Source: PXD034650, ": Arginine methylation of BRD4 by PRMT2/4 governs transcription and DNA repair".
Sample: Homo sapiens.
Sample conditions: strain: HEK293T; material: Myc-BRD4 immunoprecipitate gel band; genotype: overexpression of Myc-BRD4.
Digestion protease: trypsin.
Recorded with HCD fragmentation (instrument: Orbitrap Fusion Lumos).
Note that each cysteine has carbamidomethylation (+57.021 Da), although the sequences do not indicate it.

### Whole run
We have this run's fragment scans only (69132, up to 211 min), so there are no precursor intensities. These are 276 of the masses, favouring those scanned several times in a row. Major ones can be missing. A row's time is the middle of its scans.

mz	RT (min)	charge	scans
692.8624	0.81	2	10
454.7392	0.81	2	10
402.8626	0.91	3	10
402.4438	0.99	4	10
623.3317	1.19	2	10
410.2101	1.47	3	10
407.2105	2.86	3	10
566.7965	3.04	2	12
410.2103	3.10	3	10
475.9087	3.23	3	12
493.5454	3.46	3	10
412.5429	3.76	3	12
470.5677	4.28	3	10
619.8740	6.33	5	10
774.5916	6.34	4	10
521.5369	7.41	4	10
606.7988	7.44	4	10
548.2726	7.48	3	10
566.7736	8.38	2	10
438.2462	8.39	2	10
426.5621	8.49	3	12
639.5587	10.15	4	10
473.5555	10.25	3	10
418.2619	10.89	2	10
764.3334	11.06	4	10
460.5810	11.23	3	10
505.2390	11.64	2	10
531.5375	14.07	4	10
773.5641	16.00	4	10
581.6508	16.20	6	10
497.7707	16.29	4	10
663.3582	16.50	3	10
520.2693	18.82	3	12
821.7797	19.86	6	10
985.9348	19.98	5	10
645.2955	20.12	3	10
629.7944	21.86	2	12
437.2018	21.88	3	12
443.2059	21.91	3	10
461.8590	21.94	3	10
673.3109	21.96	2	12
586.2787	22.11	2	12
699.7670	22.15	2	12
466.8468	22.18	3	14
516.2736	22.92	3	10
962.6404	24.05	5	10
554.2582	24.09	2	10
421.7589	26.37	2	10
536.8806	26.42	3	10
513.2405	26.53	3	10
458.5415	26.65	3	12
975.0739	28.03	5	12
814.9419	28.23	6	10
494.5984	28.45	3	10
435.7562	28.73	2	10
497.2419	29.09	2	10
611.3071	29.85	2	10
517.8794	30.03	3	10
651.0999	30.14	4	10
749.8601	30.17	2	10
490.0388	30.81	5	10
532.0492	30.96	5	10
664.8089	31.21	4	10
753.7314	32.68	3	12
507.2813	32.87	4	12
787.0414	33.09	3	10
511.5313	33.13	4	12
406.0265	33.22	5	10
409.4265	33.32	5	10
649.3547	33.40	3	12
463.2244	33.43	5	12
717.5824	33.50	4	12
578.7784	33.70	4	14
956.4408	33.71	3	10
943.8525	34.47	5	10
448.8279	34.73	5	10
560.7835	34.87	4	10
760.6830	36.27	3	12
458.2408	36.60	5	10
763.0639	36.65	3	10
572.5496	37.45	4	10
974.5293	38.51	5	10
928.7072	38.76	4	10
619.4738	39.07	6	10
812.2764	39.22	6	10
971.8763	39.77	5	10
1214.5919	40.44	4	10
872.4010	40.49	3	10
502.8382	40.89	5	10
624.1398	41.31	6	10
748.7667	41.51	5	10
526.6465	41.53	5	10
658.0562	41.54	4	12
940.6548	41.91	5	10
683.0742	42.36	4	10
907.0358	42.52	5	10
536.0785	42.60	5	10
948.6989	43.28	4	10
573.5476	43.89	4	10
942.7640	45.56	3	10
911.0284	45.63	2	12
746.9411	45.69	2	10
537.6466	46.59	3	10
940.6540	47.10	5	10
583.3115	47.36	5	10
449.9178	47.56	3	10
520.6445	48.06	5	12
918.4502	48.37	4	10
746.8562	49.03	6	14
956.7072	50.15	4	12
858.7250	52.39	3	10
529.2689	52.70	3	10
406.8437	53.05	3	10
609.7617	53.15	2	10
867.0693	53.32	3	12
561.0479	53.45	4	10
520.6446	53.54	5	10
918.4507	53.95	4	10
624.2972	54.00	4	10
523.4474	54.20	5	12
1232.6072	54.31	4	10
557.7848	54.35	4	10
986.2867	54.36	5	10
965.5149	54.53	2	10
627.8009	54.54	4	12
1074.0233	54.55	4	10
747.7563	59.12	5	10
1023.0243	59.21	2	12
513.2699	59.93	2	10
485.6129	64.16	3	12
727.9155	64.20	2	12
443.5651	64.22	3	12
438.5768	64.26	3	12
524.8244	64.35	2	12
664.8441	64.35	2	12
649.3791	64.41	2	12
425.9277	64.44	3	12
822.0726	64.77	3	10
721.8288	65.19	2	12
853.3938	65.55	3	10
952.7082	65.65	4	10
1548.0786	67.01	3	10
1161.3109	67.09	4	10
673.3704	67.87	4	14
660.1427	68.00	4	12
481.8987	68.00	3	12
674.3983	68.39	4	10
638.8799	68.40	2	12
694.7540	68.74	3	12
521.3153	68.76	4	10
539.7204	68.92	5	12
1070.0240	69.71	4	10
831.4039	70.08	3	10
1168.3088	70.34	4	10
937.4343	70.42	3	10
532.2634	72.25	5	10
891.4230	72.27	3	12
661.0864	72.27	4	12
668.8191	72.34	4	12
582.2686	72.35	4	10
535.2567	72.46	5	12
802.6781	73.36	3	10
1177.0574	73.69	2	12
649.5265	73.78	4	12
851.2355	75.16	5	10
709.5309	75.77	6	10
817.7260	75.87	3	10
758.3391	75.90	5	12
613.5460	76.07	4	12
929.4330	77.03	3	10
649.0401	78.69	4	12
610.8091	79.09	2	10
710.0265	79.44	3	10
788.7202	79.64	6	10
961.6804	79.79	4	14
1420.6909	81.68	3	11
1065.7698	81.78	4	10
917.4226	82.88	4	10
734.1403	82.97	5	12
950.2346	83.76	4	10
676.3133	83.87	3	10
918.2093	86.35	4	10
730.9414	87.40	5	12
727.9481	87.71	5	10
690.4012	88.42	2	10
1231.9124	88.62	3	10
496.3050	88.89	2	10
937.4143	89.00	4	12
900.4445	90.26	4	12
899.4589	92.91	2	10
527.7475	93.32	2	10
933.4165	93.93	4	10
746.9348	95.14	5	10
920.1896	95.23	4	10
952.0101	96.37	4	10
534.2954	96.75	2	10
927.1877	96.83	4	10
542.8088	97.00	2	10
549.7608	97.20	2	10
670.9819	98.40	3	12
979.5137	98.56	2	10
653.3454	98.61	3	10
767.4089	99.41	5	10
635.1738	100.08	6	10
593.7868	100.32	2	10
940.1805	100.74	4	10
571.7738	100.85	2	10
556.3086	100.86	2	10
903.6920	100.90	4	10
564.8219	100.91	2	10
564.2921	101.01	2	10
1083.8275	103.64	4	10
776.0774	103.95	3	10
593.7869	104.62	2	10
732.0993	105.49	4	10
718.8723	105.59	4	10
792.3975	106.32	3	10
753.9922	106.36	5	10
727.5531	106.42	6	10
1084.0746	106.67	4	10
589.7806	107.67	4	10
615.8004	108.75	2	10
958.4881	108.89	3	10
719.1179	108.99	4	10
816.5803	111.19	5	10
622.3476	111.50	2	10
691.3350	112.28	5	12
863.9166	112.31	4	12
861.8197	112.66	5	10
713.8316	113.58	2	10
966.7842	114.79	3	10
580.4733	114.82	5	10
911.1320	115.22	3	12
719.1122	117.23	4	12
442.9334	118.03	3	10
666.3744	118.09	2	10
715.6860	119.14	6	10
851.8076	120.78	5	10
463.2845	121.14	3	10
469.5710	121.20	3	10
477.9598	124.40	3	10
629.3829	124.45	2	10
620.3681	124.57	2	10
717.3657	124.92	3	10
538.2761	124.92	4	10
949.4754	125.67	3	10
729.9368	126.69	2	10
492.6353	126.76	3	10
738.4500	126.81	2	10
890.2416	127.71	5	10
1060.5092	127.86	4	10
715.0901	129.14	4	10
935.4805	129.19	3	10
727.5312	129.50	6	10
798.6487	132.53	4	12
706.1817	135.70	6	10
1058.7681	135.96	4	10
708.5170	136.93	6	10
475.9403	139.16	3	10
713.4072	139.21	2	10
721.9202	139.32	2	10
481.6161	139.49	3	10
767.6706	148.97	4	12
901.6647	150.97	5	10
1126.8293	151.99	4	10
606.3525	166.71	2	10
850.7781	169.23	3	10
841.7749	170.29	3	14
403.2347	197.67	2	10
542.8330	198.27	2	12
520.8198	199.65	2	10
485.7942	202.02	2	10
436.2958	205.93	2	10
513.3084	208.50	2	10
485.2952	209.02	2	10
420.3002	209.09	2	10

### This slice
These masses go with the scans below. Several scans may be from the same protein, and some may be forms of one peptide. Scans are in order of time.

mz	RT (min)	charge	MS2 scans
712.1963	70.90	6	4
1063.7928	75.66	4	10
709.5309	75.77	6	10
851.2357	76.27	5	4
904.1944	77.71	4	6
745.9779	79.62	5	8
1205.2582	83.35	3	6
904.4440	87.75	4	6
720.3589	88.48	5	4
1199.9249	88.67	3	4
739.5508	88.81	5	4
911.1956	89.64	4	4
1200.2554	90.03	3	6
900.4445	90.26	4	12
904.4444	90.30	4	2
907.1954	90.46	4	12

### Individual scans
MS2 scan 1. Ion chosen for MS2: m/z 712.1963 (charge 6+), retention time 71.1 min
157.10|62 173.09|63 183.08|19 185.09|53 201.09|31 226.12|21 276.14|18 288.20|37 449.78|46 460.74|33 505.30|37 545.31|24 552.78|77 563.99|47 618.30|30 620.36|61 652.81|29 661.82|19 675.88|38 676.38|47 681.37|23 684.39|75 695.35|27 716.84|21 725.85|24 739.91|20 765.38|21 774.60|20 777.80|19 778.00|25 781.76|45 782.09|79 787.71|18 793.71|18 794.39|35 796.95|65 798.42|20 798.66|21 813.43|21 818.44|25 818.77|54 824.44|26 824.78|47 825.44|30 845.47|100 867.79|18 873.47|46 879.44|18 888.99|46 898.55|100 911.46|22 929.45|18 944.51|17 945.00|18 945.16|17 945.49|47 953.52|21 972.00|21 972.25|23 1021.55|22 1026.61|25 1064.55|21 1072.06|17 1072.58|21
Interpretation: EAPSPLM[Oxidation]IHSPQMSQFQSLTHQSPPQQNVQPKKQELR [about even]; alternatively EAPSPLMIHSPQM[Oxidation]SQFQSLTHQSPPQQNVQPKKQELR [less likely]
The fragments leave the site open.
Protein: Bromodomain-containing protein 4 (BRD4, O60885)
Interpreted peaks, taking the likeliest candidate:
y2	288.20
y4	545.31
y7	898.55
y7++	449.78
y8	1026.61
y10++	620.36
y11++	684.39
y13++	796.95
y14++	845.47
y14+++	563.99
y15++	888.99
y17++	1021.55
y17+++	681.37
y20+++	781.76
y21+++	824.44
y22+++	873.47
y24+++	945.16
b2	201.09
b12++	652.81
y8-NH3++	505.30
y11-NH3++	675.88
y12-NH3++	739.91
y16-NH3++	944.51
b2-H2O	183.08
a2	173.09
internal PS-CO	157.10
internal PS	185.09
internal PQ	226.12
internal QF	276.14
internal PLM[Oxidation]IHS	695.35
y11-NH3++ 13C	676.38
y20+++ 13C	782.09
y21+++ 13C	824.78
y24+++ 13C	945.49

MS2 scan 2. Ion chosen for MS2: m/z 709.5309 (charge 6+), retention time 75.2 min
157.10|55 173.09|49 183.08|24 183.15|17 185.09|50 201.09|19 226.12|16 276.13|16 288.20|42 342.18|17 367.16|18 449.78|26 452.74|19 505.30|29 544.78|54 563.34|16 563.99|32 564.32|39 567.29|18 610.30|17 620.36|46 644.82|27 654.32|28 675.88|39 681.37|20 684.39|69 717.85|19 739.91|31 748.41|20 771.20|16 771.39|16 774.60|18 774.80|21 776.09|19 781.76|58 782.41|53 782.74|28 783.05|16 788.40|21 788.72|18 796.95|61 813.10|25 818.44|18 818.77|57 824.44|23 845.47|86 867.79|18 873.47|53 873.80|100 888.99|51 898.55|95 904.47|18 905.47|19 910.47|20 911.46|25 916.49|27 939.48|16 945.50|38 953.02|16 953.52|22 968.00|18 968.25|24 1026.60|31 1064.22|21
Interpretation: EAPSPLMIHSPQMSQFQSLTHQSPPQQNVQPKKQELR [highly likely]
Protein: Bromodomain-containing protein 4 (BRD4, O60885)
Interpreted peaks:
y2	288.20
y7	898.55
y7++	449.78
y8	1026.60
y9++	563.34
y10++	620.36
y11++	684.39
y13++	796.95
y14++	845.47
y14+++	563.99
y15++	888.99
y16++	953.02
y17+++	681.37
y20+++	781.76
y21+++	824.44
y22+++	873.47
b2	201.09
b12++	644.82
y8-NH3++	505.30
y11-NH3++	675.88
y12-NH3++	739.91
b2-H2O	183.08
b4-H2O	367.16
a2	173.09
internal PS-CO	157.10
internal PS	185.09
internal PQ	226.12
internal QF	276.13
internal PLM	342.18
internal PQQNV	567.29
y14+++ 13C	564.32
y22+++ 13C	873.80
y16++ 13C	953.52

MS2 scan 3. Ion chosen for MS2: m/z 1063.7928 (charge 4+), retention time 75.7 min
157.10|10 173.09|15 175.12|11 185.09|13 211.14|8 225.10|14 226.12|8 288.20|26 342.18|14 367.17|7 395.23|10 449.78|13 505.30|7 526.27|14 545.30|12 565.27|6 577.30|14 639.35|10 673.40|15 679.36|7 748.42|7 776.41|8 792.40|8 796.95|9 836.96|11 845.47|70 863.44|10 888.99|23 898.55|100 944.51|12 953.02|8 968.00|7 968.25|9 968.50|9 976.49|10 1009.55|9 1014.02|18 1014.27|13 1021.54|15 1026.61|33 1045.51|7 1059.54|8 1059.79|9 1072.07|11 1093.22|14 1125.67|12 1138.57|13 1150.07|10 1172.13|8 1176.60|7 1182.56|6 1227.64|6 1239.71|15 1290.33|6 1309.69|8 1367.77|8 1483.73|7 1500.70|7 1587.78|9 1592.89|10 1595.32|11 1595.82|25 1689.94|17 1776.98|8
Same neutral mass as scan 2, in a different charge state. Recurring here: scan 2's y2, y7, y7++, y8, y13++, y14++, y15++ and y16++.
Interpretation: EAPSPLMIHSPQMSQFQSLTHQSPPQQNVQPKKQELR [almost certain]
Protein: Bromodomain-containing protein 4 (BRD4, O60885)
Interpreted peaks:
y1	175.12
y2	288.20
y4	545.30
y5	673.40
y7	898.55
y7++	449.78
y8	1026.61
y9	1125.67
y10	1239.71
y11	1367.77
y12++	748.42
y13	1592.89
y13++	796.95
y14	1689.94
y14++	845.47
y15	1776.98
y15++	888.99
y16++	953.02
y17++	1021.54
y18++	1072.07
y20++	1172.13
y22++	1309.69
y27++	1595.32
y29+++	1138.57
b9	976.49
y8-NH3++	505.30
y14-NH3++	836.96
y16-NH3++	944.51
y21-NH3++	1227.64
b6-H2O	577.30
b10-H2O	1045.51
a2	173.09
precursor-NH3++++	1059.54
internal PS-CO	157.10
internal PS	185.09
internal PL	211.14
internal HS	225.10
internal PQ	226.12
internal PLM	342.18
internal PSPL	395.23
internal PSPLM	526.27
internal PPQQN	565.27
internal PSPLMI	639.35
internal PLMIHS	679.36
precursor-NH3++++ 13C	1059.79
y27++ 13C	1595.82

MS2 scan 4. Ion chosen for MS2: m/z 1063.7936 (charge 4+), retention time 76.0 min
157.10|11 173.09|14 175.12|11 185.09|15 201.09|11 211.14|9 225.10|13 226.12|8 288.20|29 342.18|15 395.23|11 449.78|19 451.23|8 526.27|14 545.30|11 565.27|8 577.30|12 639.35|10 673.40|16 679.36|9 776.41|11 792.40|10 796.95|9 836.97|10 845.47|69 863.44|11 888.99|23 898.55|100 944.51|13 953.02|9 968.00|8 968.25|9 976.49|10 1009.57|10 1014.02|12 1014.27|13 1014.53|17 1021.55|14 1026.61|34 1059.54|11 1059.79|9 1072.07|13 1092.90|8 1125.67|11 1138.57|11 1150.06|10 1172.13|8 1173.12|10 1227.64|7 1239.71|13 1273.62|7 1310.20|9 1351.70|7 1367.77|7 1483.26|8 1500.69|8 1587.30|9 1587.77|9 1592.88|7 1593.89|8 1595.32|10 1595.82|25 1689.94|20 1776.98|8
Same precursor as scan 3 and at about the same time. Recurring here: that scan's y15, y15++, y16++, y17++, y18++, y20++, y27++ and y29+++.
Interpretation: EAPSPLMIHSPQMSQFQSLTHQSPPQQNVQPKKQELR [almost certain]
Protein: Bromodomain-containing protein 4 (BRD4, O60885)
Interpreted peaks:
y1	175.12
y2	288.20
y4	545.30
y5	673.40
y7	898.55
y7++	449.78
y8	1026.61
y9	1125.67
y10	1239.71
y11	1367.77
y13	1592.88
y13++	796.95
y14	1689.94
y14++	845.47
y15	1776.98
y15++	888.99
y16++	953.02
y17++	1021.55
y18++	1072.07
y20++	1172.13
y27++	1595.32
y28+++	1092.90
y29+++	1138.57
b2	201.09
b9	976.49
y8-NH3	1009.57
y14-NH3++	836.97
y16-NH3++	944.51
y21-NH3++	1227.64
b6-H2O	577.30
a2	173.09
precursor-NH3++++	1059.54
internal PS-CO	157.10
internal PS	185.09
internal PL	211.14
internal HS	225.10
internal PQ	226.12
internal PLM	342.18
internal PSPL	395.23
internal PPQQ	451.23
internal PSPLM	526.27
internal PPQQN	565.27
internal PSPLMI	639.35
internal PLMIHS	679.36
precursor-NH3++++ 13C	1059.79
y13 13C	1593.89
y27++ 13C	1595.82

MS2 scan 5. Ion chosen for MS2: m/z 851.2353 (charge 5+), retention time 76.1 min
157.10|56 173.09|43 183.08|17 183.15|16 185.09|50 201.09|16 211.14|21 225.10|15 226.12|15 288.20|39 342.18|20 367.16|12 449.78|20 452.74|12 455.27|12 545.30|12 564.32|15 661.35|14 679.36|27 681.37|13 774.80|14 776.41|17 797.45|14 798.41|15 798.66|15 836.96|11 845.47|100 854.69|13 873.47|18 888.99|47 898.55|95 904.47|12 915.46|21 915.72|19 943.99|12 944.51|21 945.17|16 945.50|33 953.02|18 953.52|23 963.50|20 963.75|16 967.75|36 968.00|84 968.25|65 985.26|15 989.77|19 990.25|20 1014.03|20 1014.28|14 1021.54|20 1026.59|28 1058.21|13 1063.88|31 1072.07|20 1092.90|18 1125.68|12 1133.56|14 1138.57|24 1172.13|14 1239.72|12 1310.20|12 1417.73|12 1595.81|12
Same neutral mass as scan 2, in a different charge state. Recurring here: scan 2's y7, y7++, y8, y14++, y15++, y16++, y17+++ and y22+++.
Interpretation: EAPSPLMIHSPQMSQFQSLTHQSPPQQNVQPKKQELR [almost certain]
Protein: Bromodomain-containing protein 4 (BRD4, O60885)
Interpreted peaks:
y2	288.20
y4	545.30
y7	898.55
y7++	449.78
y8	1026.59
y9	1125.68
y10	1239.72
y14++	845.47
y15++	888.99
y16++	953.02
y17++	1021.54
y17+++	681.37
y18++	1072.07
y20++	1172.13
y22+++	873.47
y24+++	945.17
y27+++	1063.88
y28+++	1092.90
y29+++	1138.57
b2	201.09
y14-NH3++	836.96
y16-NH3++	944.51
b2-H2O	183.08
b4-H2O	367.16
a2	173.09
internal PS-CO	157.10
internal PL-CO	183.15
internal PS	185.09
internal PL	211.14
internal HS	225.10
internal PQ	226.12
internal PLM	342.18
internal PLMI	455.27
internal PLMIHS	679.36
y24+++ 13C	945.50
y16++ 13C	953.52

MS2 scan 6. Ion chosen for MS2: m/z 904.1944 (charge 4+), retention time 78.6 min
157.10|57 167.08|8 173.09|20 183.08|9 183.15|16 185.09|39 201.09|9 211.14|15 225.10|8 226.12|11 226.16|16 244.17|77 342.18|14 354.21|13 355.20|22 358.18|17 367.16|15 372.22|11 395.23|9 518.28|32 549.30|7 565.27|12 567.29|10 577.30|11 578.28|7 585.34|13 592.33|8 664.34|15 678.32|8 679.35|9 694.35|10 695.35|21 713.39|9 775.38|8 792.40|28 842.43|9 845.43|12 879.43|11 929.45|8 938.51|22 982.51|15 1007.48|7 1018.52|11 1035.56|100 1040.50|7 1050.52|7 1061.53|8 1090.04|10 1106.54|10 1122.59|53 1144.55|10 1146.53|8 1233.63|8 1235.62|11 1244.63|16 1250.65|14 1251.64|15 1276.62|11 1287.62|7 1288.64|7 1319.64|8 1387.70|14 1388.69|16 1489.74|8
Interpretation: EAPSPLMIHSPQM[Oxidation]SQFQSLTHQSPPQQNVQPK [highly likely]
Protein: Bromodomain-containing protein 4 (BRD4, O60885)
Interpreted peaks:
y2	244.17
y3	372.22
y5	585.34
y6	713.39
y8	938.51
y9	1035.56
y9++	518.28
y10	1122.59
y11	1250.65
y12	1387.70
y12++	694.35
y17++	982.51
y23++	1319.64
b2	201.09
b12	1288.64
y2-H2O	226.16
y3-H2O	354.21
y3-NH3	355.20
y11-NH3	1233.63
b2-H2O	183.08
b4-H2O	367.16
b6-H2O	577.30
a2	173.09
internal PS-CO	157.10
internal PS-H2O	167.08
internal PL-CO	183.15
internal PS	185.09
internal PL	211.14
internal HS	225.10
internal PQ	226.12
internal PLM	342.18
internal PSPL	395.23
internal PPQQN	565.27
internal PQQNV	567.29
internal PLMIH	592.33
internal PPQQNV	664.34
internal PQQNVQ	695.35
y11 13C	1251.64

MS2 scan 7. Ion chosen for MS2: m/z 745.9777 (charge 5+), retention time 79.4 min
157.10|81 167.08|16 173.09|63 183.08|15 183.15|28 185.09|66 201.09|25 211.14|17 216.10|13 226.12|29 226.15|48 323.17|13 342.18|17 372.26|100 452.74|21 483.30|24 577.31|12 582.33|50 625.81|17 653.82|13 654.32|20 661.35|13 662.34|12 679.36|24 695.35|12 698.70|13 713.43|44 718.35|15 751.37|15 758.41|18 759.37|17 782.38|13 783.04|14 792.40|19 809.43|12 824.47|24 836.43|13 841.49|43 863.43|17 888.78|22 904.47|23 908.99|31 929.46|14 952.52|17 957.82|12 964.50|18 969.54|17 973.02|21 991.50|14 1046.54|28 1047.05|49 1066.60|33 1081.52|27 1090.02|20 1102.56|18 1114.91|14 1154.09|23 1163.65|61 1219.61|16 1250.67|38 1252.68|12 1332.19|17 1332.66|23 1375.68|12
Compared with scan 5, the neutral mass is about 526.29 Da lighter. Shared peaks include that scan's b2. Shifted by that mass, divided by the ion's charge: that scan's y7 to 372.26 (y3 here), y10 to 713.43 (y6 here), y14++ to 582.33 (y10++ here), y17++ to 758.41 (y13++ here), y20++ to 908.99 (y16++ here).
Interpretation: EAPSPLMIHSPQMSQFQSLTHQSPPQQNVQPKK [almost certain]
Protein: Bromodomain-containing protein 4 (BRD4, O60885)
Interpreted peaks:
y3	372.26
y6	713.43
y7	841.49
y8	969.54
y9	1066.60
y10	1163.65
y10++	582.33
y11	1250.67
y13++	758.41
y15+++	577.31
y16++	908.99
y17++	973.02
y18++	1046.54
y20++	1154.09
y21++	1219.61
y23++	1332.19
y24++	1375.68
b2	201.09
y4-NH3	483.30
y7-NH3	824.47
y8-NH3	952.52
y17-NH3++	964.50
b2-H2O	183.08
a2	173.09
internal PS-CO	157.10
internal PS-H2O	167.08
internal PL-CO	183.15
internal PS	185.09
internal PL	211.14
internal SQ	216.10
internal PQ	226.12
internal PK	226.15
internal PPQ	323.17
internal PLM	342.18
internal PLMIHS	679.36
internal PQQNVQ	695.35
y18++ 13C	1047.05

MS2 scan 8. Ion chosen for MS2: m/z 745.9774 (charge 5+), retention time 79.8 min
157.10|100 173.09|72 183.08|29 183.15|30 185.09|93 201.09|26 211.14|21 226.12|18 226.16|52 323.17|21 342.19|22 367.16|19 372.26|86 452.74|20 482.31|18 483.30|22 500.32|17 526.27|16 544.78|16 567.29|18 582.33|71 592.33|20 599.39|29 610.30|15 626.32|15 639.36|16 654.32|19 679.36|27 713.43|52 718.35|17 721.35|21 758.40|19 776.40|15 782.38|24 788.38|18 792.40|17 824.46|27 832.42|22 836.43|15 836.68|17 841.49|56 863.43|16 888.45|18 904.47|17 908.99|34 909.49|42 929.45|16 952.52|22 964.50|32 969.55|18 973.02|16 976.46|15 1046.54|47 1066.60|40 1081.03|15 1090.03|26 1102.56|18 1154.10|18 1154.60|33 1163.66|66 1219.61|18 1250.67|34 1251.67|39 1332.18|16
Same precursor as scan 7 and at about the same time. Shared peaks include scan 7's y11, y13++, y16++, y17++, y18++, y20++, y21++ and y23++.
Interpretation: EAPSPLMIHSPQMSQFQSLTHQSPPQQNVQPKK [almost certain]
Protein: Bromodomain-containing protein 4 (BRD4, O60885)
Interpreted peaks:
y3	372.26
y4	500.32
y5	599.39
y6	713.43
y7	841.49
y8	969.55
y9	1066.60
y10	1163.66
y10++	582.33
y11	1250.67
y13++	758.40
y16++	908.99
y17++	973.02
y18++	1046.54
y20++	1154.10
y21++	1219.61
y23++	1332.18
y23+++	888.45
b2	201.09
y4-H2O	482.31
y4-NH3	483.30
y7-NH3	824.46
y8-NH3	952.52
y17-NH3++	964.50
b2-H2O	183.08
b4-H2O	367.16
a2	173.09
internal PS-CO	157.10
internal PL-CO	183.15
internal PS	185.09
internal PL	211.14
internal PQ	226.12
internal PK	226.16
internal PPQ	323.17
internal PLM	342.19
internal PSPLM	526.27
internal PQQNV	567.29
internal PLMIH	592.33
internal PSPLMI	639.36
internal PLMIHS	679.36
y16++ 13C	909.49
y20++ 13C	1154.60
y11 13C	1251.67

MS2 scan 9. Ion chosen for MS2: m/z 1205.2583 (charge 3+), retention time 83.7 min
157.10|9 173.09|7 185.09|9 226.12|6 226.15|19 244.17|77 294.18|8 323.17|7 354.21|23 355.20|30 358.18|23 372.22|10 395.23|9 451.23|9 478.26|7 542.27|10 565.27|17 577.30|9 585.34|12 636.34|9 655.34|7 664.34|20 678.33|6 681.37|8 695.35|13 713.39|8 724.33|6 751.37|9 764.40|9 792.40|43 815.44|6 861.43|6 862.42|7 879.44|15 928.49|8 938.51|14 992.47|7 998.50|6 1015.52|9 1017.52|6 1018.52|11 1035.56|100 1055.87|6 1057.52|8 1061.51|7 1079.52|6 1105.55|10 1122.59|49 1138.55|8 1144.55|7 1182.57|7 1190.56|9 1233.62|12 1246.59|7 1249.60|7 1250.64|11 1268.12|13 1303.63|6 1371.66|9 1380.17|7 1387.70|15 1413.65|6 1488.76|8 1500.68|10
The same neutral mass as scan 6, at another charge, but 5 min later. A modification may sit on another residue here, which would move the fragments between the two sites. Recurring here: scan 6's y2, y3, y5, y6, y8, y9, y10 and y12.
Interpretation: EAPSPLM[Oxidation]IHSPQMSQFQSLTHQSPPQQNVQPK [highly likely]
Protein: Bromodomain-containing protein 4 (BRD4, O60885)
Interpreted peaks:
y2	244.17
y3	372.22
y5	585.34
y6	713.39
y8	938.51
y9	1035.56
y10	1122.59
y12	1387.70
y13	1488.76
y22++	1268.12
y24++	1380.17
b10	1079.52
b22++	1246.59
y2-H2O	226.15
y3-H2O	354.21
y3-NH3	355.20
y11-NH3	1233.62
y24-NH3++	1371.66
b6-H2O	577.30
b7-H2O	724.33
b9-CH4SO	928.49
b10-CH4SO	1015.52
b10-H2O	1061.51
a2	173.09
internal PS-CO	157.10
internal PS	185.09
internal PQ	226.12
internal PPQ	323.17
internal PLM[Oxidation]	358.18
internal PSPL	395.23
internal PPQQ	451.23
internal PSPLM[Oxidation]	542.27
internal PPQQN	565.27
internal PPQQNV	664.34
internal PLM[Oxidation]IHS	695.35

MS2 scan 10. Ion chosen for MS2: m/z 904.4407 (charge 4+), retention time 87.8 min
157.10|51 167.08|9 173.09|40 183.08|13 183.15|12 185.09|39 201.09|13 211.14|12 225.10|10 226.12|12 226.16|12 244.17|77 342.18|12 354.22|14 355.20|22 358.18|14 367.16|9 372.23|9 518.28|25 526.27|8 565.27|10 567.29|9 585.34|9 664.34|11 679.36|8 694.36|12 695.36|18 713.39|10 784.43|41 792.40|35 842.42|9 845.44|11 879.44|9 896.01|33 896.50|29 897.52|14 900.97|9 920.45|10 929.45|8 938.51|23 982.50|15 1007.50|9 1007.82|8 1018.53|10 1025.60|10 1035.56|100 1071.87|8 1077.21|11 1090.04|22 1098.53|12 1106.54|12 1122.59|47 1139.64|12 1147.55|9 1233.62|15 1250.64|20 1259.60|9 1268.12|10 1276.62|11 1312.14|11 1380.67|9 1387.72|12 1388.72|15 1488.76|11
Against scan 9, this peptide measures about 0.98 Da heavier. The peaks in common include that scan's y3, y5, y6, y8, y9, y10, y12 and y13. Moved by the same mass, divided by the ion's charge: that scan's y24++ to 1380.67.
Interpretation: EAPSPLM[Oxidation]IHSPQ[Deamidated]MSQFQSLTHQSPPQQNVQPK [more likely than not]; alternatively EAPSPLMIHSPQ[Deamidated]M[Oxidation]SQFQSLTHQSPPQQNVQPK [less likely]
The fragments leave the site open.
Protein: Bromodomain-containing protein 4 (BRD4, O60885)
Interpreted peaks, taking the likeliest candidate:
y2	244.17
y3	372.23
y5	585.34
y6	713.39
y8	938.51
y9	1035.56
y9++	518.28
y10	1122.59
y11	1250.64
y12	1387.72
y12++	694.36
y13	1488.76
y17++	982.50
y19++	1090.04
y23++	1312.14
y24++	1380.67
y29+++	1106.54
b2	201.09
y2-H2O	226.16
y3-H2O	354.22
y3-NH3	355.20
y9-NH3	1018.53
y11-NH3	1233.62
y14-H2O++	792.40
y22-H2O++	1259.60
b2-H2O	183.08
b4-H2O	367.16
a2	173.09
internal PS-CO	157.10
internal PS-H2O	167.08
internal PL-CO	183.15
internal PS	185.09
internal PL	211.14
internal HS	225.10
internal PQ	226.12
internal PLM[Oxidation]	358.18
internal PPQQN	565.27
internal PQQNV	567.29
internal PPQQNV	664.34
internal PLM[Oxidation]IHS	695.36
y12 13C	1388.72

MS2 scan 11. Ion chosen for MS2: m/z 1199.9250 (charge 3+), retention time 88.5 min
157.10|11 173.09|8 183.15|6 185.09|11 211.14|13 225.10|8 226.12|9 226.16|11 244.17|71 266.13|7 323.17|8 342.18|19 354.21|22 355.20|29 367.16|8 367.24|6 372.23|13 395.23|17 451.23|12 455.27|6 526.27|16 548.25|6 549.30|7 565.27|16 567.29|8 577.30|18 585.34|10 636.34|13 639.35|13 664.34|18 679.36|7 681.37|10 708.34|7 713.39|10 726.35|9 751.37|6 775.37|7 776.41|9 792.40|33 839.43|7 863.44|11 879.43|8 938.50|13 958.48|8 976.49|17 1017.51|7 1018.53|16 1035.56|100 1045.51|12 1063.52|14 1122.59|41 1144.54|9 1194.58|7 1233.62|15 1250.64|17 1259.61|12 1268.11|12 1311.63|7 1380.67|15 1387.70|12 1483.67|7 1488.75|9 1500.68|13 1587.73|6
Relative to scan 6, this peptide measures about 16.00 Da lighter. The peaks in common include scan 6's y3, y5, y6, y8, y9, y10, y11 and y12. Shifted by that mass, divided by the ion's charge: scan 6's y23++ to 1311.63.
Interpretation: EAPSPLMIHSPQMSQFQSLTHQSPPQQNVQPK [highly likely]
Protein: Bromodomain-containing protein 4 (BRD4, O60885)
Interpreted peaks:
y2	244.17
y3	372.23
y5	585.34
y6	713.39
y8	938.50
y9	1035.56
y10	1122.59
y11	1250.64
y12	1387.70
y13	1488.75
y22++	1268.11
y23++	1311.63
b7	726.35
b8	839.43
b9	976.49
b10	1063.52
y2-H2O	226.16
y3-H2O	354.21
y3-NH3	355.20
y9-NH3	1018.53
y11-NH3	1233.62
y22-NH3++	1259.61
b4-H2O	367.16
b6-H2O	577.30
b7-H2O	708.34
b9-H2O	958.48
b10-H2O	1045.51
a2	173.09
internal PS-CO	157.10
internal PL-CO	183.15
internal PS	185.09
internal PL	211.14
internal HS	225.10
internal PQ	226.12
internal HQ	266.13
internal PPQ	323.17
internal PLM	342.18
internal PSPL	395.23
internal PPQQ	451.23
internal PLMI	455.27
internal PSPLM	526.27
internal PPQQN	565.27
internal PQQNV	567.29
internal PSPLMI	639.35
internal PPQQNV	664.34
internal PLMIHS	679.36

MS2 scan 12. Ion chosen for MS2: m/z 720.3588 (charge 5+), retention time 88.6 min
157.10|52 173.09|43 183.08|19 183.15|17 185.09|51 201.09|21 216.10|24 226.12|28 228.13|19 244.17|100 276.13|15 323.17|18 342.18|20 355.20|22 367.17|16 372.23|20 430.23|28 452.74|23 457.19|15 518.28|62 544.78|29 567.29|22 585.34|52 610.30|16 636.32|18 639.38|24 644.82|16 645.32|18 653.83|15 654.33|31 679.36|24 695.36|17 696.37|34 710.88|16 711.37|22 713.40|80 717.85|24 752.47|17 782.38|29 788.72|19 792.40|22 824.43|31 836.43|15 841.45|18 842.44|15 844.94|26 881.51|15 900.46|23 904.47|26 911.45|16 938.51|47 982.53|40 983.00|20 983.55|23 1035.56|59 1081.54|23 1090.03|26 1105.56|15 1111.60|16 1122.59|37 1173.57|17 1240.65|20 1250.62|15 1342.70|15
Same neutral mass as scan 11, in a different charge state and at about the same time. Shared peaks include that scan's y2, y3, y5, y6, y8, y9 and y10.
Interpretation: EAPSPLMIHSPQMSQFQSLTHQSPPQQNVQPK [highly likely]
Protein: Bromodomain-containing protein 4 (BRD4, O60885)
Interpreted peaks:
y2	244.17
y3	372.23
y5	585.34
y6	713.40
y7	841.45
y8	938.51
y9	1035.56
y9++	518.28
y10	1122.59
y15++	844.94
b2	201.09
b12++	644.82
y3-NH3	355.20
y6-NH3	696.37
y7-NH3	824.43
y10-NH3	1105.56
y15-NH3++	836.43
y16-NH3++	900.46
y19-NH3++	1081.54
b2-H2O	183.08
b4-H2O	367.17
a2	173.09
internal PS-CO	157.10
internal PS	185.09
internal SQ	216.10
internal PQ	226.12
internal VQ	228.13
internal QF	276.13
internal PPQ	323.17
internal QSLT	430.23
internal PQQNV	567.29
internal PLMIHS	679.36
b12++ 13C	645.32

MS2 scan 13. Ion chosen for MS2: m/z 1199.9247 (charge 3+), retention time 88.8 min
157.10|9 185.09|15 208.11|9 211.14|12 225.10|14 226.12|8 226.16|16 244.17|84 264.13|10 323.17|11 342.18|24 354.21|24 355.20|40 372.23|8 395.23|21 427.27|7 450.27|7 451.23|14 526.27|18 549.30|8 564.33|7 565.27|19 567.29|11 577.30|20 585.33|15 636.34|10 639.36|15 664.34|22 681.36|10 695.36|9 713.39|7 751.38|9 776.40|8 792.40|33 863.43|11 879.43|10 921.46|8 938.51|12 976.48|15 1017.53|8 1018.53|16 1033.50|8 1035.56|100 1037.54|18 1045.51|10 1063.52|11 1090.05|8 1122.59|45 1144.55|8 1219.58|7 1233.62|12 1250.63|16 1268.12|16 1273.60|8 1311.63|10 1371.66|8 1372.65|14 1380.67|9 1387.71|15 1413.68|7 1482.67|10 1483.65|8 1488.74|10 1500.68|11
The same precursor as scan 11 and at about the same time. Shared peaks include scan 11's y8, y9, y10, y11, y12, y13, y22++ and y23++.
Interpretation: EAPSPLMIHSPQMSQFQSLTHQSPPQQNVQPK [highly likely]
Protein: Bromodomain-containing protein 4 (BRD4, O60885)
Interpreted peaks:
y2	244.17
y3	372.23
y5	585.33
y6	713.39
y8	938.51
y9	1035.56
y10	1122.59
y11	1250.63
y12	1387.71
y13	1488.74
y19++	1090.05
y21++	1219.58
y22++	1268.12
y23++	1311.63
b9	976.48
b10	1063.52
y2-H2O	226.16
y3-H2O	354.21
y3-NH3	355.20
y9-NH3	1018.53
y11-NH3	1233.62
y18-H2O++	1037.54
y24-NH3++	1371.66
b6-H2O	577.30
b10-H2O	1045.51
b23-NH3++	1273.60
internal PS-CO	157.10
internal PS	185.09
internal PL	211.14
internal HS	225.10
internal PQ	226.12
internal PPQ	323.17
internal PLM	342.18
internal PSPL	395.23
internal PPQQ	451.23
internal PSPLM	526.27
internal PPQQN	565.27

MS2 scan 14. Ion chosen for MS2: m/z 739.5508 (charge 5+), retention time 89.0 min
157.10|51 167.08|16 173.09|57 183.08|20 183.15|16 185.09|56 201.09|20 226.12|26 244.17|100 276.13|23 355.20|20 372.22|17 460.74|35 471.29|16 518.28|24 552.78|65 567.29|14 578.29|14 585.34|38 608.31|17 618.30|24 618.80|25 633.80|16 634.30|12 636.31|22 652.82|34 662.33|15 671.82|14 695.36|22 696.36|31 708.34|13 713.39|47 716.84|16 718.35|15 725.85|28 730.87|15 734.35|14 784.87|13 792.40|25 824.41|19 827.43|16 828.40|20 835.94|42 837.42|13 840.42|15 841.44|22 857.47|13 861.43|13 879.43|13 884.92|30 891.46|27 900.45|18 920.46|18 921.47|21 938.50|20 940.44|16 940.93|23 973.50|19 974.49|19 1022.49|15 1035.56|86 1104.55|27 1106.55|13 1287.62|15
Against scan 9, the neutral mass is about 79.96 Da heavier. Recurring here: that scan's y2, y3, y5, y6, y8 and y9.
Interpretation: EAPSPLM[Oxidation]IHSPQMSQFQSLTHQS[Phospho]PPQQNVQPK [about even]; alternatively EAPSPLMIHSPQM[Oxidation]SQFQSLTHQS[Phospho]PPQQNVQPK [less likely]; alternatively EAPSPLM[Oxidation]IHSPQMSQFQSLT[Phospho]HQSPPQQNVQPK [less likely]
The fragments leave the site open.
Protein: Bromodomain-containing protein 4 (BRD4, O60885)
Interpreted peaks, taking the likeliest candidate:
y2	244.17
y3	372.22
y4	471.29
y5	585.34
y6	713.39
y8	938.50
y9	1035.56
y9++	518.28
y12++	734.35
y13++	784.87
y15++	884.92
y17++	1022.49
b2	201.09
b12++	652.82
y3-NH3	355.20
y6-NH3	696.36
y7-NH3	824.41
y8-NH3	921.47
y15-H3PO4++	835.94
y16-NH3++	940.44
y17-H3PO4++	973.50
b2-H2O	183.08
b8-H2O	837.42
b9-H2O	974.49
b12-NH3	1287.62
a2	173.09
internal PS-CO	157.10
internal PS-H2O	167.08
internal PS	185.09
internal PQ	226.12
internal QF	276.13
y16-NH3++ 13C	940.93

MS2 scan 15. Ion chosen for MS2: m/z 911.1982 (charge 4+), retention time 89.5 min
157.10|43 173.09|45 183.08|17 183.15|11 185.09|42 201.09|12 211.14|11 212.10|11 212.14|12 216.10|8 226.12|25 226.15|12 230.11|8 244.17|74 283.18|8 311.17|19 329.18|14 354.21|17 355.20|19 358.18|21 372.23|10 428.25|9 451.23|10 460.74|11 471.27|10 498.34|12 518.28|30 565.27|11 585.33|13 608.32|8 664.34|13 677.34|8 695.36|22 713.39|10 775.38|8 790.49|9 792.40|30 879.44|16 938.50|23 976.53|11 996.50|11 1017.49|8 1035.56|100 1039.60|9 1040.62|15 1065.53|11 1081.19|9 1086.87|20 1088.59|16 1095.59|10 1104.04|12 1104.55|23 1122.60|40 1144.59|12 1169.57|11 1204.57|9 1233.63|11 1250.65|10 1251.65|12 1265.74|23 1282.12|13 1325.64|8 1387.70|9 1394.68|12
Interpretation: EAPSPLM[Oxidation]IHSPQMSQFQS[Formyl]LTHQSPPQQNVQPK [less likely]; alternatively EAPSPLM[Oxidation]IHSPQMSQFQSLT[Formyl]HQSPPQQNVQPK [less likely]
The fragments leave the site open.
Protein: Bromodomain-containing protein 4 (BRD4, O60885), if the peptide is right
Interpreted peaks, taking the likeliest candidate:
y2	244.17
y3	372.23
y5	585.33
y6	713.39
y8	938.50
y9	1035.56
y9++	518.28
y10	1122.60
y11	1250.65
y12	1387.70
y17++	996.50
y19++	1104.04
y20++	1169.57
y22++	1282.12
y23++	1325.64
b2	201.09
y2-H2O	226.15
y3-H2O	354.21
y3-NH3	355.20
y11-NH3	1233.63
b2-H2O	183.08
a2	173.09
internal PS-CO	157.10
internal PL-CO	183.15
internal PS	185.09
internal PL	211.14
internal SQ	216.10
internal PQ	226.12
internal PLM[Oxidation]	358.18
internal PPQQ	451.23
internal PPQQN	565.27
internal PLM[Oxidation]IH	608.32
internal PPQQNV	664.34
internal PLM[Oxidation]IHS	695.36
y19++ 13C	1104.55
y11 13C	1251.65

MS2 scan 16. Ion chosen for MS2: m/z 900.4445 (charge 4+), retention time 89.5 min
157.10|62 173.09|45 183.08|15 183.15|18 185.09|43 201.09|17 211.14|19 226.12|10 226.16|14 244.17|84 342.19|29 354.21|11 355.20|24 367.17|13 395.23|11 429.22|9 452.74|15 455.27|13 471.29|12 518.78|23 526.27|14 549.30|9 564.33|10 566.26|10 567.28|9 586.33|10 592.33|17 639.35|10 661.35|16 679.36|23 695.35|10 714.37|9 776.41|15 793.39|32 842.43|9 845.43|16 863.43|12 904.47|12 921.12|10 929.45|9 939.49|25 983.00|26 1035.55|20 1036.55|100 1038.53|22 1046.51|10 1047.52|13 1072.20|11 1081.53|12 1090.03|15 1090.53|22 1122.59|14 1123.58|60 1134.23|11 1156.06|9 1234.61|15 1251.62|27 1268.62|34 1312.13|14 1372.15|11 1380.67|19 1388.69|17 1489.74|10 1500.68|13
Against scan 12, the neutral mass is about 0.99 Da heavier. Shared peaks include that scan's b2 and y2. Shifted by that mass: scan 12's y5 to 586.33, y6 to 714.37, y7 to 842.43, y8 to 939.49, y9 to 1036.55.
Interpretation: EAPSPLMIHSPQMSQFQSLTHQSPPQQN[Deamidated]VQPK [highly likely]
Protein: Bromodomain-containing protein 4 (BRD4, O60885)
Interpreted peaks:
y2	244.17
y4	471.29
y5	586.33
y6	714.37
y7	842.43
y8	939.49
y9	1036.55
y9++	518.78
y10	1123.58
y11	1251.62
y12	1388.69
y13	1489.74
y15++	845.43
y17++	983.00
y19++	1090.53
y20++	1156.06
y22++	1268.62
y23++	1312.13
y24++	1380.67
y28+++	1072.20
b2	201.09
y2-H2O	226.16
y3-H2O	354.21
y3-NH3	355.20
y11-NH3	1234.61
y19-H2O++	1081.53
y24-NH3++	1372.15
b2-H2O	183.08
b4-H2O	367.17
b19-H2O++	1046.51
a2	173.09
internal PS-CO	157.10
internal PL-CO	183.15
internal PS	185.09
internal PL	211.14
internal PQ	226.12
internal PLM	342.19
internal PSPL	395.23
internal SPLM	429.22
internal PLMI	455.27
internal PSPLM	526.27
internal PLMIH	592.33
internal PSPLMI	639.35
internal PLMIHS	679.36

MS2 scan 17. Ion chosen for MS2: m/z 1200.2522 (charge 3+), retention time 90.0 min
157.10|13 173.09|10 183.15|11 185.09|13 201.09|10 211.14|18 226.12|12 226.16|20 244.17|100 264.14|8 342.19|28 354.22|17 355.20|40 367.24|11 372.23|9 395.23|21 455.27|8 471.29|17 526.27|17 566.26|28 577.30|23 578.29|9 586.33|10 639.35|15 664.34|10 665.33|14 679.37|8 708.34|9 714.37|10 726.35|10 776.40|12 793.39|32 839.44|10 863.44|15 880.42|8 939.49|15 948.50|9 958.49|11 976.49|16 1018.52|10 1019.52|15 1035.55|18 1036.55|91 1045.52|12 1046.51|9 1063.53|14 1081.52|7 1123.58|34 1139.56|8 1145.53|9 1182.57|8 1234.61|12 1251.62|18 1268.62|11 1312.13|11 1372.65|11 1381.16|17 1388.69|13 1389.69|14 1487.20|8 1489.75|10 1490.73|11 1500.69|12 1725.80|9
The same neutral mass as scan 16, at another charge. Recurring here: that scan's y8, y9, y10, y11, y12, y13, y22++ and y23++.
Interpretation: EAPSPLMIHSPQMSQFQSLTHQSPPQQN[Deamidated]VQPK [highly likely]
Protein: Bromodomain-containing protein 4 (BRD4, O60885)
Interpreted peaks:
y2	244.17
y3	372.23
y4	471.29
y5	586.33
y6	714.37
y8	939.49
y9	1036.55
y10	1123.58
y11	1251.62
y12	1388.69
y13	1489.75
y22++	1268.62
y23++	1312.13
b2	201.09
b7	726.35
b8	839.44
b9	976.49
b10	1063.53
y2-H2O	226.16
y3-H2O	354.22
y3-NH3	355.20
y9-NH3	1019.52
y11-NH3	1234.61
y14-NH3++	793.39
y19-H2O++	1081.52
b6-H2O	577.30
b7-H2O	708.34
b9-H2O	958.49
b10-H2O	1045.52
b19-H2O++	1046.51
a2	173.09
a9	948.50
internal PS-CO	157.10
internal PL-CO	183.15
internal PS	185.09
internal PL	211.14
internal PQ	226.12
internal PLM	342.19
internal PSPL	395.23
internal PLMI	455.27
internal PSPLM	526.27
internal PPQQN[Deamidated]	566.26
internal PSPLMI	639.35
internal PPQQN[Deamidated]V	665.33
internal PLMIHS	679.37
y12 13C	1389.69

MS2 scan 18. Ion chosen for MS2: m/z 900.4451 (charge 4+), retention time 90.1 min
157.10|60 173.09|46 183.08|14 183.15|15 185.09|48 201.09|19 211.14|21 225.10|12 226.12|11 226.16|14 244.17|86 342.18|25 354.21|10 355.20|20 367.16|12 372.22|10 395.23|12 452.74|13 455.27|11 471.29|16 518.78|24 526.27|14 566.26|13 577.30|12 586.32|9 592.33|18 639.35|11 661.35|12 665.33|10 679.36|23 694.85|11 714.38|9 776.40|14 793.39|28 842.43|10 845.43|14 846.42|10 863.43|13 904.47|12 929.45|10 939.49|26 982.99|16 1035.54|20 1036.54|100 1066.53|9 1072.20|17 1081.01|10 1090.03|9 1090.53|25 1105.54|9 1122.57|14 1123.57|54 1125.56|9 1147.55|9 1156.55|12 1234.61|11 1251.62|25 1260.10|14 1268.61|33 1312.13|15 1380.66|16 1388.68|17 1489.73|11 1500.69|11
The same precursor as scan 16. Recurring here: that scan's y13, y15++, y17++, y19++, y22++, y23++, y24++ and y28+++.
Interpretation: EAPSPLMIHSPQMSQFQSLTHQSPPQQN[Deamidated]VQPK [highly likely]
Protein: Bromodomain-containing protein 4 (BRD4, O60885)
Interpreted peaks:
y2	244.17
y3	372.22
y4	471.29
y5	586.32
y6	714.38
y7	842.43
y8	939.49
y9	1036.54
y9++	518.78
y10	1123.57
y11	1251.62
y12	1388.68
y12++	694.85
y13	1489.73
y15++	845.43
y17++	982.99
y19++	1090.53
y22++	1268.61
y23++	1312.13
y24++	1380.66
y28+++	1072.20
b2	201.09
y2-H2O	226.16
y3-H2O	354.21
y3-NH3	355.20
y11-NH3	1234.61
y20-NH3++	1147.55
y22-NH3++	1260.10
b2-H2O	183.08
b4-H2O	367.16
b6-H2O	577.30
a2	173.09
internal PS-CO	157.10
internal PL-CO	183.15
internal PS	185.09
internal PL	211.14
internal HS	225.10
internal PQ	226.12
internal PLM	342.18
internal PSPL	395.23
internal PLMI	455.27
internal PSPLM	526.27
internal PLMIH	592.33
internal PSPLMI	639.35
internal PPQQN[Deamidated]V	665.33
internal PLMIHS	679.36

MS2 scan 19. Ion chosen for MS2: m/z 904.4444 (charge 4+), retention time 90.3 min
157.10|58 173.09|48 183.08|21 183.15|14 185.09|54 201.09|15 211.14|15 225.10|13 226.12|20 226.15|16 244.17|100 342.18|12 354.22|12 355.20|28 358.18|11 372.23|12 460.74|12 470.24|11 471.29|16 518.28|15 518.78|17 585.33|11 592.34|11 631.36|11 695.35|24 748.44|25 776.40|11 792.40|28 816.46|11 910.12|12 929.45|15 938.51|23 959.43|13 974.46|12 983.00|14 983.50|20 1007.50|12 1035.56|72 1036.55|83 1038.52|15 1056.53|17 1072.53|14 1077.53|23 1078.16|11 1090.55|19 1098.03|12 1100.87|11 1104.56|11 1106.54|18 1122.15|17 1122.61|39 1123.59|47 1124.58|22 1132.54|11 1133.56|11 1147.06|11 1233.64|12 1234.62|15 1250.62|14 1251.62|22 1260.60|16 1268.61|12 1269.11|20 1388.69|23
Relative to scan 9, the neutral mass is about 1.00 Da heavier. Recurring here: scan 9's y2, y3, y5, y8, y9 and y10. Shifted by that mass, divided by the ion's charge: scan 9's y12 to 1388.69, y22++ to 1268.61.
Interpretation: EAPSPLM[Oxidation]IHSPQMSQFQSLTHQ[Deamidated]SPPQQNVQPK [highly likely]
Protein: Bromodomain-containing protein 4 (BRD4, O60885)
Interpreted peaks:
y2	244.17
y3	372.23
y4	471.29
y5	585.33
y8	938.51
y9	1035.56
y9++	518.28
y10	1122.61
y11	1251.62
y12	1388.69
y17++	983.00
y19++	1090.55
y22++	1268.61
y26+++	1007.50
y28+++	1077.53
y29+++	1106.54
b2	201.09
y2-H2O	226.15
y3-H2O	354.22
y3-NH3	355.20
y10-H2O	1104.56
y11-H2O	1233.64
y11-NH3	1234.62
y18-NH3++	1038.52
y20-H2O++	1147.06
b2-H2O	183.08
b9-H2O	974.46
a2	173.09
internal PS-CO	157.10
internal PL-CO	183.15
internal PS	185.09
internal PL	211.14
internal HS	225.10
internal PQ	226.12
internal PLM[Oxidation]	358.18
internal QQNV	470.24
internal PLM[Oxidation]IHS	695.35
y9++ 13C	518.78
y17++ 13C	983.50
y9 13C	1036.55
y22++ 13C	1269.11

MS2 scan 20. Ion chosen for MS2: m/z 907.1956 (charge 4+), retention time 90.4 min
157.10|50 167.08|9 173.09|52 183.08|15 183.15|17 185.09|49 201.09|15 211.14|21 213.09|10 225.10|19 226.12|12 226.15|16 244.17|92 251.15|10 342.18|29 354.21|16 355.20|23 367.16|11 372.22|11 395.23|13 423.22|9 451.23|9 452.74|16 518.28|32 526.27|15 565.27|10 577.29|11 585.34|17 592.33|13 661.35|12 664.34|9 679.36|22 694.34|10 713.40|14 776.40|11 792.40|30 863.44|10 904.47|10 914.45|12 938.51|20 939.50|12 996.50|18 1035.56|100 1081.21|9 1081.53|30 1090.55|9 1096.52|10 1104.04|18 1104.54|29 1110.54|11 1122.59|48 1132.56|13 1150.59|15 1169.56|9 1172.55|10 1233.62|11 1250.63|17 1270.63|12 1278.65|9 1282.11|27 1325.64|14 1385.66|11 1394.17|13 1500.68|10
Interpretation: EAPSPLMIHSPQMSQFQSLTHQS[Formyl]PPQQNVQPK [less likely]; alternatively EAPSPLMIHSPQMSQFQS[Formyl]LTHQSPPQQNVQPK [less likely]; alternatively EAPSPLMIHSPQMSQFQSLT[Formyl]HQSPPQQNVQPK [less likely]
The fragments leave the site open.
Protein: Bromodomain-containing protein 4 (BRD4, O60885)
Interpreted peaks, taking the likeliest candidate:
y2	244.17
y3	372.22
y5	585.34
y6	713.40
y8	938.51
y9	1035.56
y9++	518.28
y10	1150.59
y11	1278.65
y17++	996.50
y19++	1104.04
y20++	1169.56
y21++	1233.62
y22++	1282.11
y23++	1325.64
y24++	1394.17
y28+++	1081.21
b2	201.09
y2-H2O	226.15
y3-H2O	354.21
y3-NH3	355.20
y10-H2O	1132.56
y16-NH3++	914.45
y24-NH3++	1385.66
b2-H2O	183.08
b4-H2O	367.16
b6-H2O	577.29
b12-H2O	1270.63
a2	173.09
internal PS-CO	157.10
internal PS-H2O	167.08
internal PL-CO	183.15
internal PS	185.09
internal PL	211.14
internal S[Formyl]P	213.09
internal HS	225.10
internal PQ	226.12
internal IH	251.15
internal PLM	342.18
internal PSPL	395.23
internal PSPLM	526.27
internal PPQQN	565.27
internal PLMIH	592.33
internal PPQQNV	664.34
internal PLMIHS	679.36
y19++ 13C	1104.54

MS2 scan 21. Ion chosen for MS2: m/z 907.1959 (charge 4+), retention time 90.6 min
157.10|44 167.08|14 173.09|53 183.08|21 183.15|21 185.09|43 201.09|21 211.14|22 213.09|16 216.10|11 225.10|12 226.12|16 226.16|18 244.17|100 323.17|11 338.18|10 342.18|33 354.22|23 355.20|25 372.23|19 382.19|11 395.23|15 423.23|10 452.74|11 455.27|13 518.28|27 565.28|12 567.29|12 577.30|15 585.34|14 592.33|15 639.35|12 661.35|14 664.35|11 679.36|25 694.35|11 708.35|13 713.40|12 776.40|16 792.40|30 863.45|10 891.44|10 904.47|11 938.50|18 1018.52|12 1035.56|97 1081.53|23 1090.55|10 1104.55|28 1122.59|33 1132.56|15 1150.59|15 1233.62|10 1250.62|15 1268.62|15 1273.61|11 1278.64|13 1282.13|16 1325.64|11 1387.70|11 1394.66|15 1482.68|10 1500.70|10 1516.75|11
Interpretation: no peptide assigned

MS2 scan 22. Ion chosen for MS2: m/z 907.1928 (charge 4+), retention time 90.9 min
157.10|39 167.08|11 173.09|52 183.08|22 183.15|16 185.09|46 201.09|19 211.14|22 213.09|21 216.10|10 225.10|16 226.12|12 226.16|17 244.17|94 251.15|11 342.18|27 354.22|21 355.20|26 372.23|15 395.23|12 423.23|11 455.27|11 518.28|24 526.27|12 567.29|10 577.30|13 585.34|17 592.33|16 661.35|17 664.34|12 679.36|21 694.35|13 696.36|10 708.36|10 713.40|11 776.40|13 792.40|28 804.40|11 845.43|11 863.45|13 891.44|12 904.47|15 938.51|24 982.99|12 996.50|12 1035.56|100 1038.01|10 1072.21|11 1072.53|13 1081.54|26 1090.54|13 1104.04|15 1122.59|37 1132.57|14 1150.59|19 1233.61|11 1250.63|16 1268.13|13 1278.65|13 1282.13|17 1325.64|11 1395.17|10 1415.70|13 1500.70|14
Interpretation: unidentified

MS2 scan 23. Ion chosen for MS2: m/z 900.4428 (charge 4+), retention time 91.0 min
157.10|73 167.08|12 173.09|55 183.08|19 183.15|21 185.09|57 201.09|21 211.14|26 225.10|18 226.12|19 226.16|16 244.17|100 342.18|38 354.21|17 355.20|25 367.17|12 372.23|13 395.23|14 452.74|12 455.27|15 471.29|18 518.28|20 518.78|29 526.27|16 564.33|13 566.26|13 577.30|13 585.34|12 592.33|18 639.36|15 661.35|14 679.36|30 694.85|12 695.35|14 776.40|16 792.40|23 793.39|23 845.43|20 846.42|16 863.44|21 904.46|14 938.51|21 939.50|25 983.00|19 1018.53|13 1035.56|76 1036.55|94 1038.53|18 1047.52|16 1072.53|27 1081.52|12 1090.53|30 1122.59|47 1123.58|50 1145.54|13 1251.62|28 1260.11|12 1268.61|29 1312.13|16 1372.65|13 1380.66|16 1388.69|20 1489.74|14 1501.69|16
Interpretation: EAPSPLMIHSPQMSQFQSLTHQ[Deamidated]SPPQQNVQPK [about even]; alternatively EAPSPLMIHSPQMSQFQSLTHQSPPQQ[Deamidated]NVQPK [less likely]; alternatively EAPSPLMIHSPQMSQFQSLTHQSPPQ[Deamidated]QNVQPK [less likely]
The fragments leave the site open.
Protein: Bromodomain-containing protein 4 (BRD4, O60885)
Interpreted peaks, taking the likeliest candidate:
y2	244.17
y3	372.23
y4	471.29
y5	585.34
y8	938.51
y9	1035.56
y9++	518.28
y10	1122.59
y11	1251.62
y12	1388.69
y12++	694.85
y13	1489.74
y15++	845.43
y17++	983.00
y19++	1090.53
y22++	1268.61
y23++	1312.13
y24++	1380.66
b2	201.09
y2-H2O	226.16
y3-H2O	354.21
y3-NH3	355.20
y9-NH3	1018.53
y14-NH3++	793.39
y22-NH3++	1260.11
b2-H2O	183.08
b4-H2O	367.17
b6-H2O	577.30
a2	173.09
internal PS-CO	157.10
internal PS-H2O	167.08
internal PL-CO	183.15
internal PS	185.09
internal PL	211.14
internal HS	225.10
internal PQ	226.12
internal PLM	342.18
internal PSPL	395.23
internal PLMI	455.27
internal PSPLM	526.27
internal PLMIH	592.33
internal PSPLMI	639.36
internal PLMIHS	679.36
internal PQQNVQ	695.35
y9 13C	1036.55
y10 13C	1123.58

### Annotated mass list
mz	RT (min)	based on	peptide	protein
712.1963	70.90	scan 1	EAPSPLM[Oxidation]IHSPQMSQFQSLTHQSPPQQNVQPKKQELR (site uncertain)	BRD4
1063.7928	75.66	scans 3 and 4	EAPSPLMIHSPQMSQFQSLTHQSPPQQNVQPKKQELR	BRD4
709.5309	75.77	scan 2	EAPSPLMIHSPQMSQFQSLTHQSPPQQNVQPKKQELR	BRD4
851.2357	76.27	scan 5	EAPSPLMIHSPQMSQFQSLTHQSPPQQNVQPKKQELR	BRD4
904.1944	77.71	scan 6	EAPSPLMIHSPQM[Oxidation]SQFQSLTHQSPPQQNVQPK	BRD4
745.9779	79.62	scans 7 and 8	EAPSPLMIHSPQMSQFQSLTHQSPPQQNVQPKK	BRD4
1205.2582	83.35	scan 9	EAPSPLM[Oxidation]IHSPQMSQFQSLTHQSPPQQNVQPK	BRD4
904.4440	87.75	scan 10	EAPSPLM[Oxidation]IHSPQ[Deamidated]MSQFQSLTHQSPPQQNVQPK (site uncertain)	BRD4
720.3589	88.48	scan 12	EAPSPLMIHSPQMSQFQSLTHQSPPQQNVQPK	BRD4
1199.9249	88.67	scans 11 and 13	EAPSPLMIHSPQMSQFQSLTHQSPPQQNVQPK	BRD4
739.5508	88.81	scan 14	EAPSPLM[Oxidation]IHSPQMSQFQSLTHQS[Phospho]PPQQNVQPK (site uncertain)	BRD4
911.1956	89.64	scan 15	EAPSPLM[Oxidation]IHSPQMSQFQS[Formyl]LTHQSPPQQNVQPK (only a guess)	BRD4, if the peptide is right
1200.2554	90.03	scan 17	EAPSPLMIHSPQMSQFQSLTHQSPPQQN[Deamidated]VQPK	BRD4
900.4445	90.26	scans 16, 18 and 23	EAPSPLMIHSPQMSQFQSLTHQSPPQQN[Deamidated]VQPK	BRD4
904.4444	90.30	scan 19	EAPSPLM[Oxidation]IHSPQMSQFQSLTHQ[Deamidated]SPPQQNVQPK	BRD4
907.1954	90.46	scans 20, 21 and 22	EAPSPLMIHSPQMSQFQSLTHQS[Formyl]PPQQNVQPK (site uncertain)	BRD4

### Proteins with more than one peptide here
- Scans 1, 2, 3, 4, 5, 6, 7, 8, 9, 10, 11, 12, 13, 14, 16, 17, 18, 19, 20 and 23: 3 peptides of Bromodomain-containing protein 4 (BRD4, O60885). These scans cover residues 1061-1097 of its 1362 residues. Scan 15 may belong here too.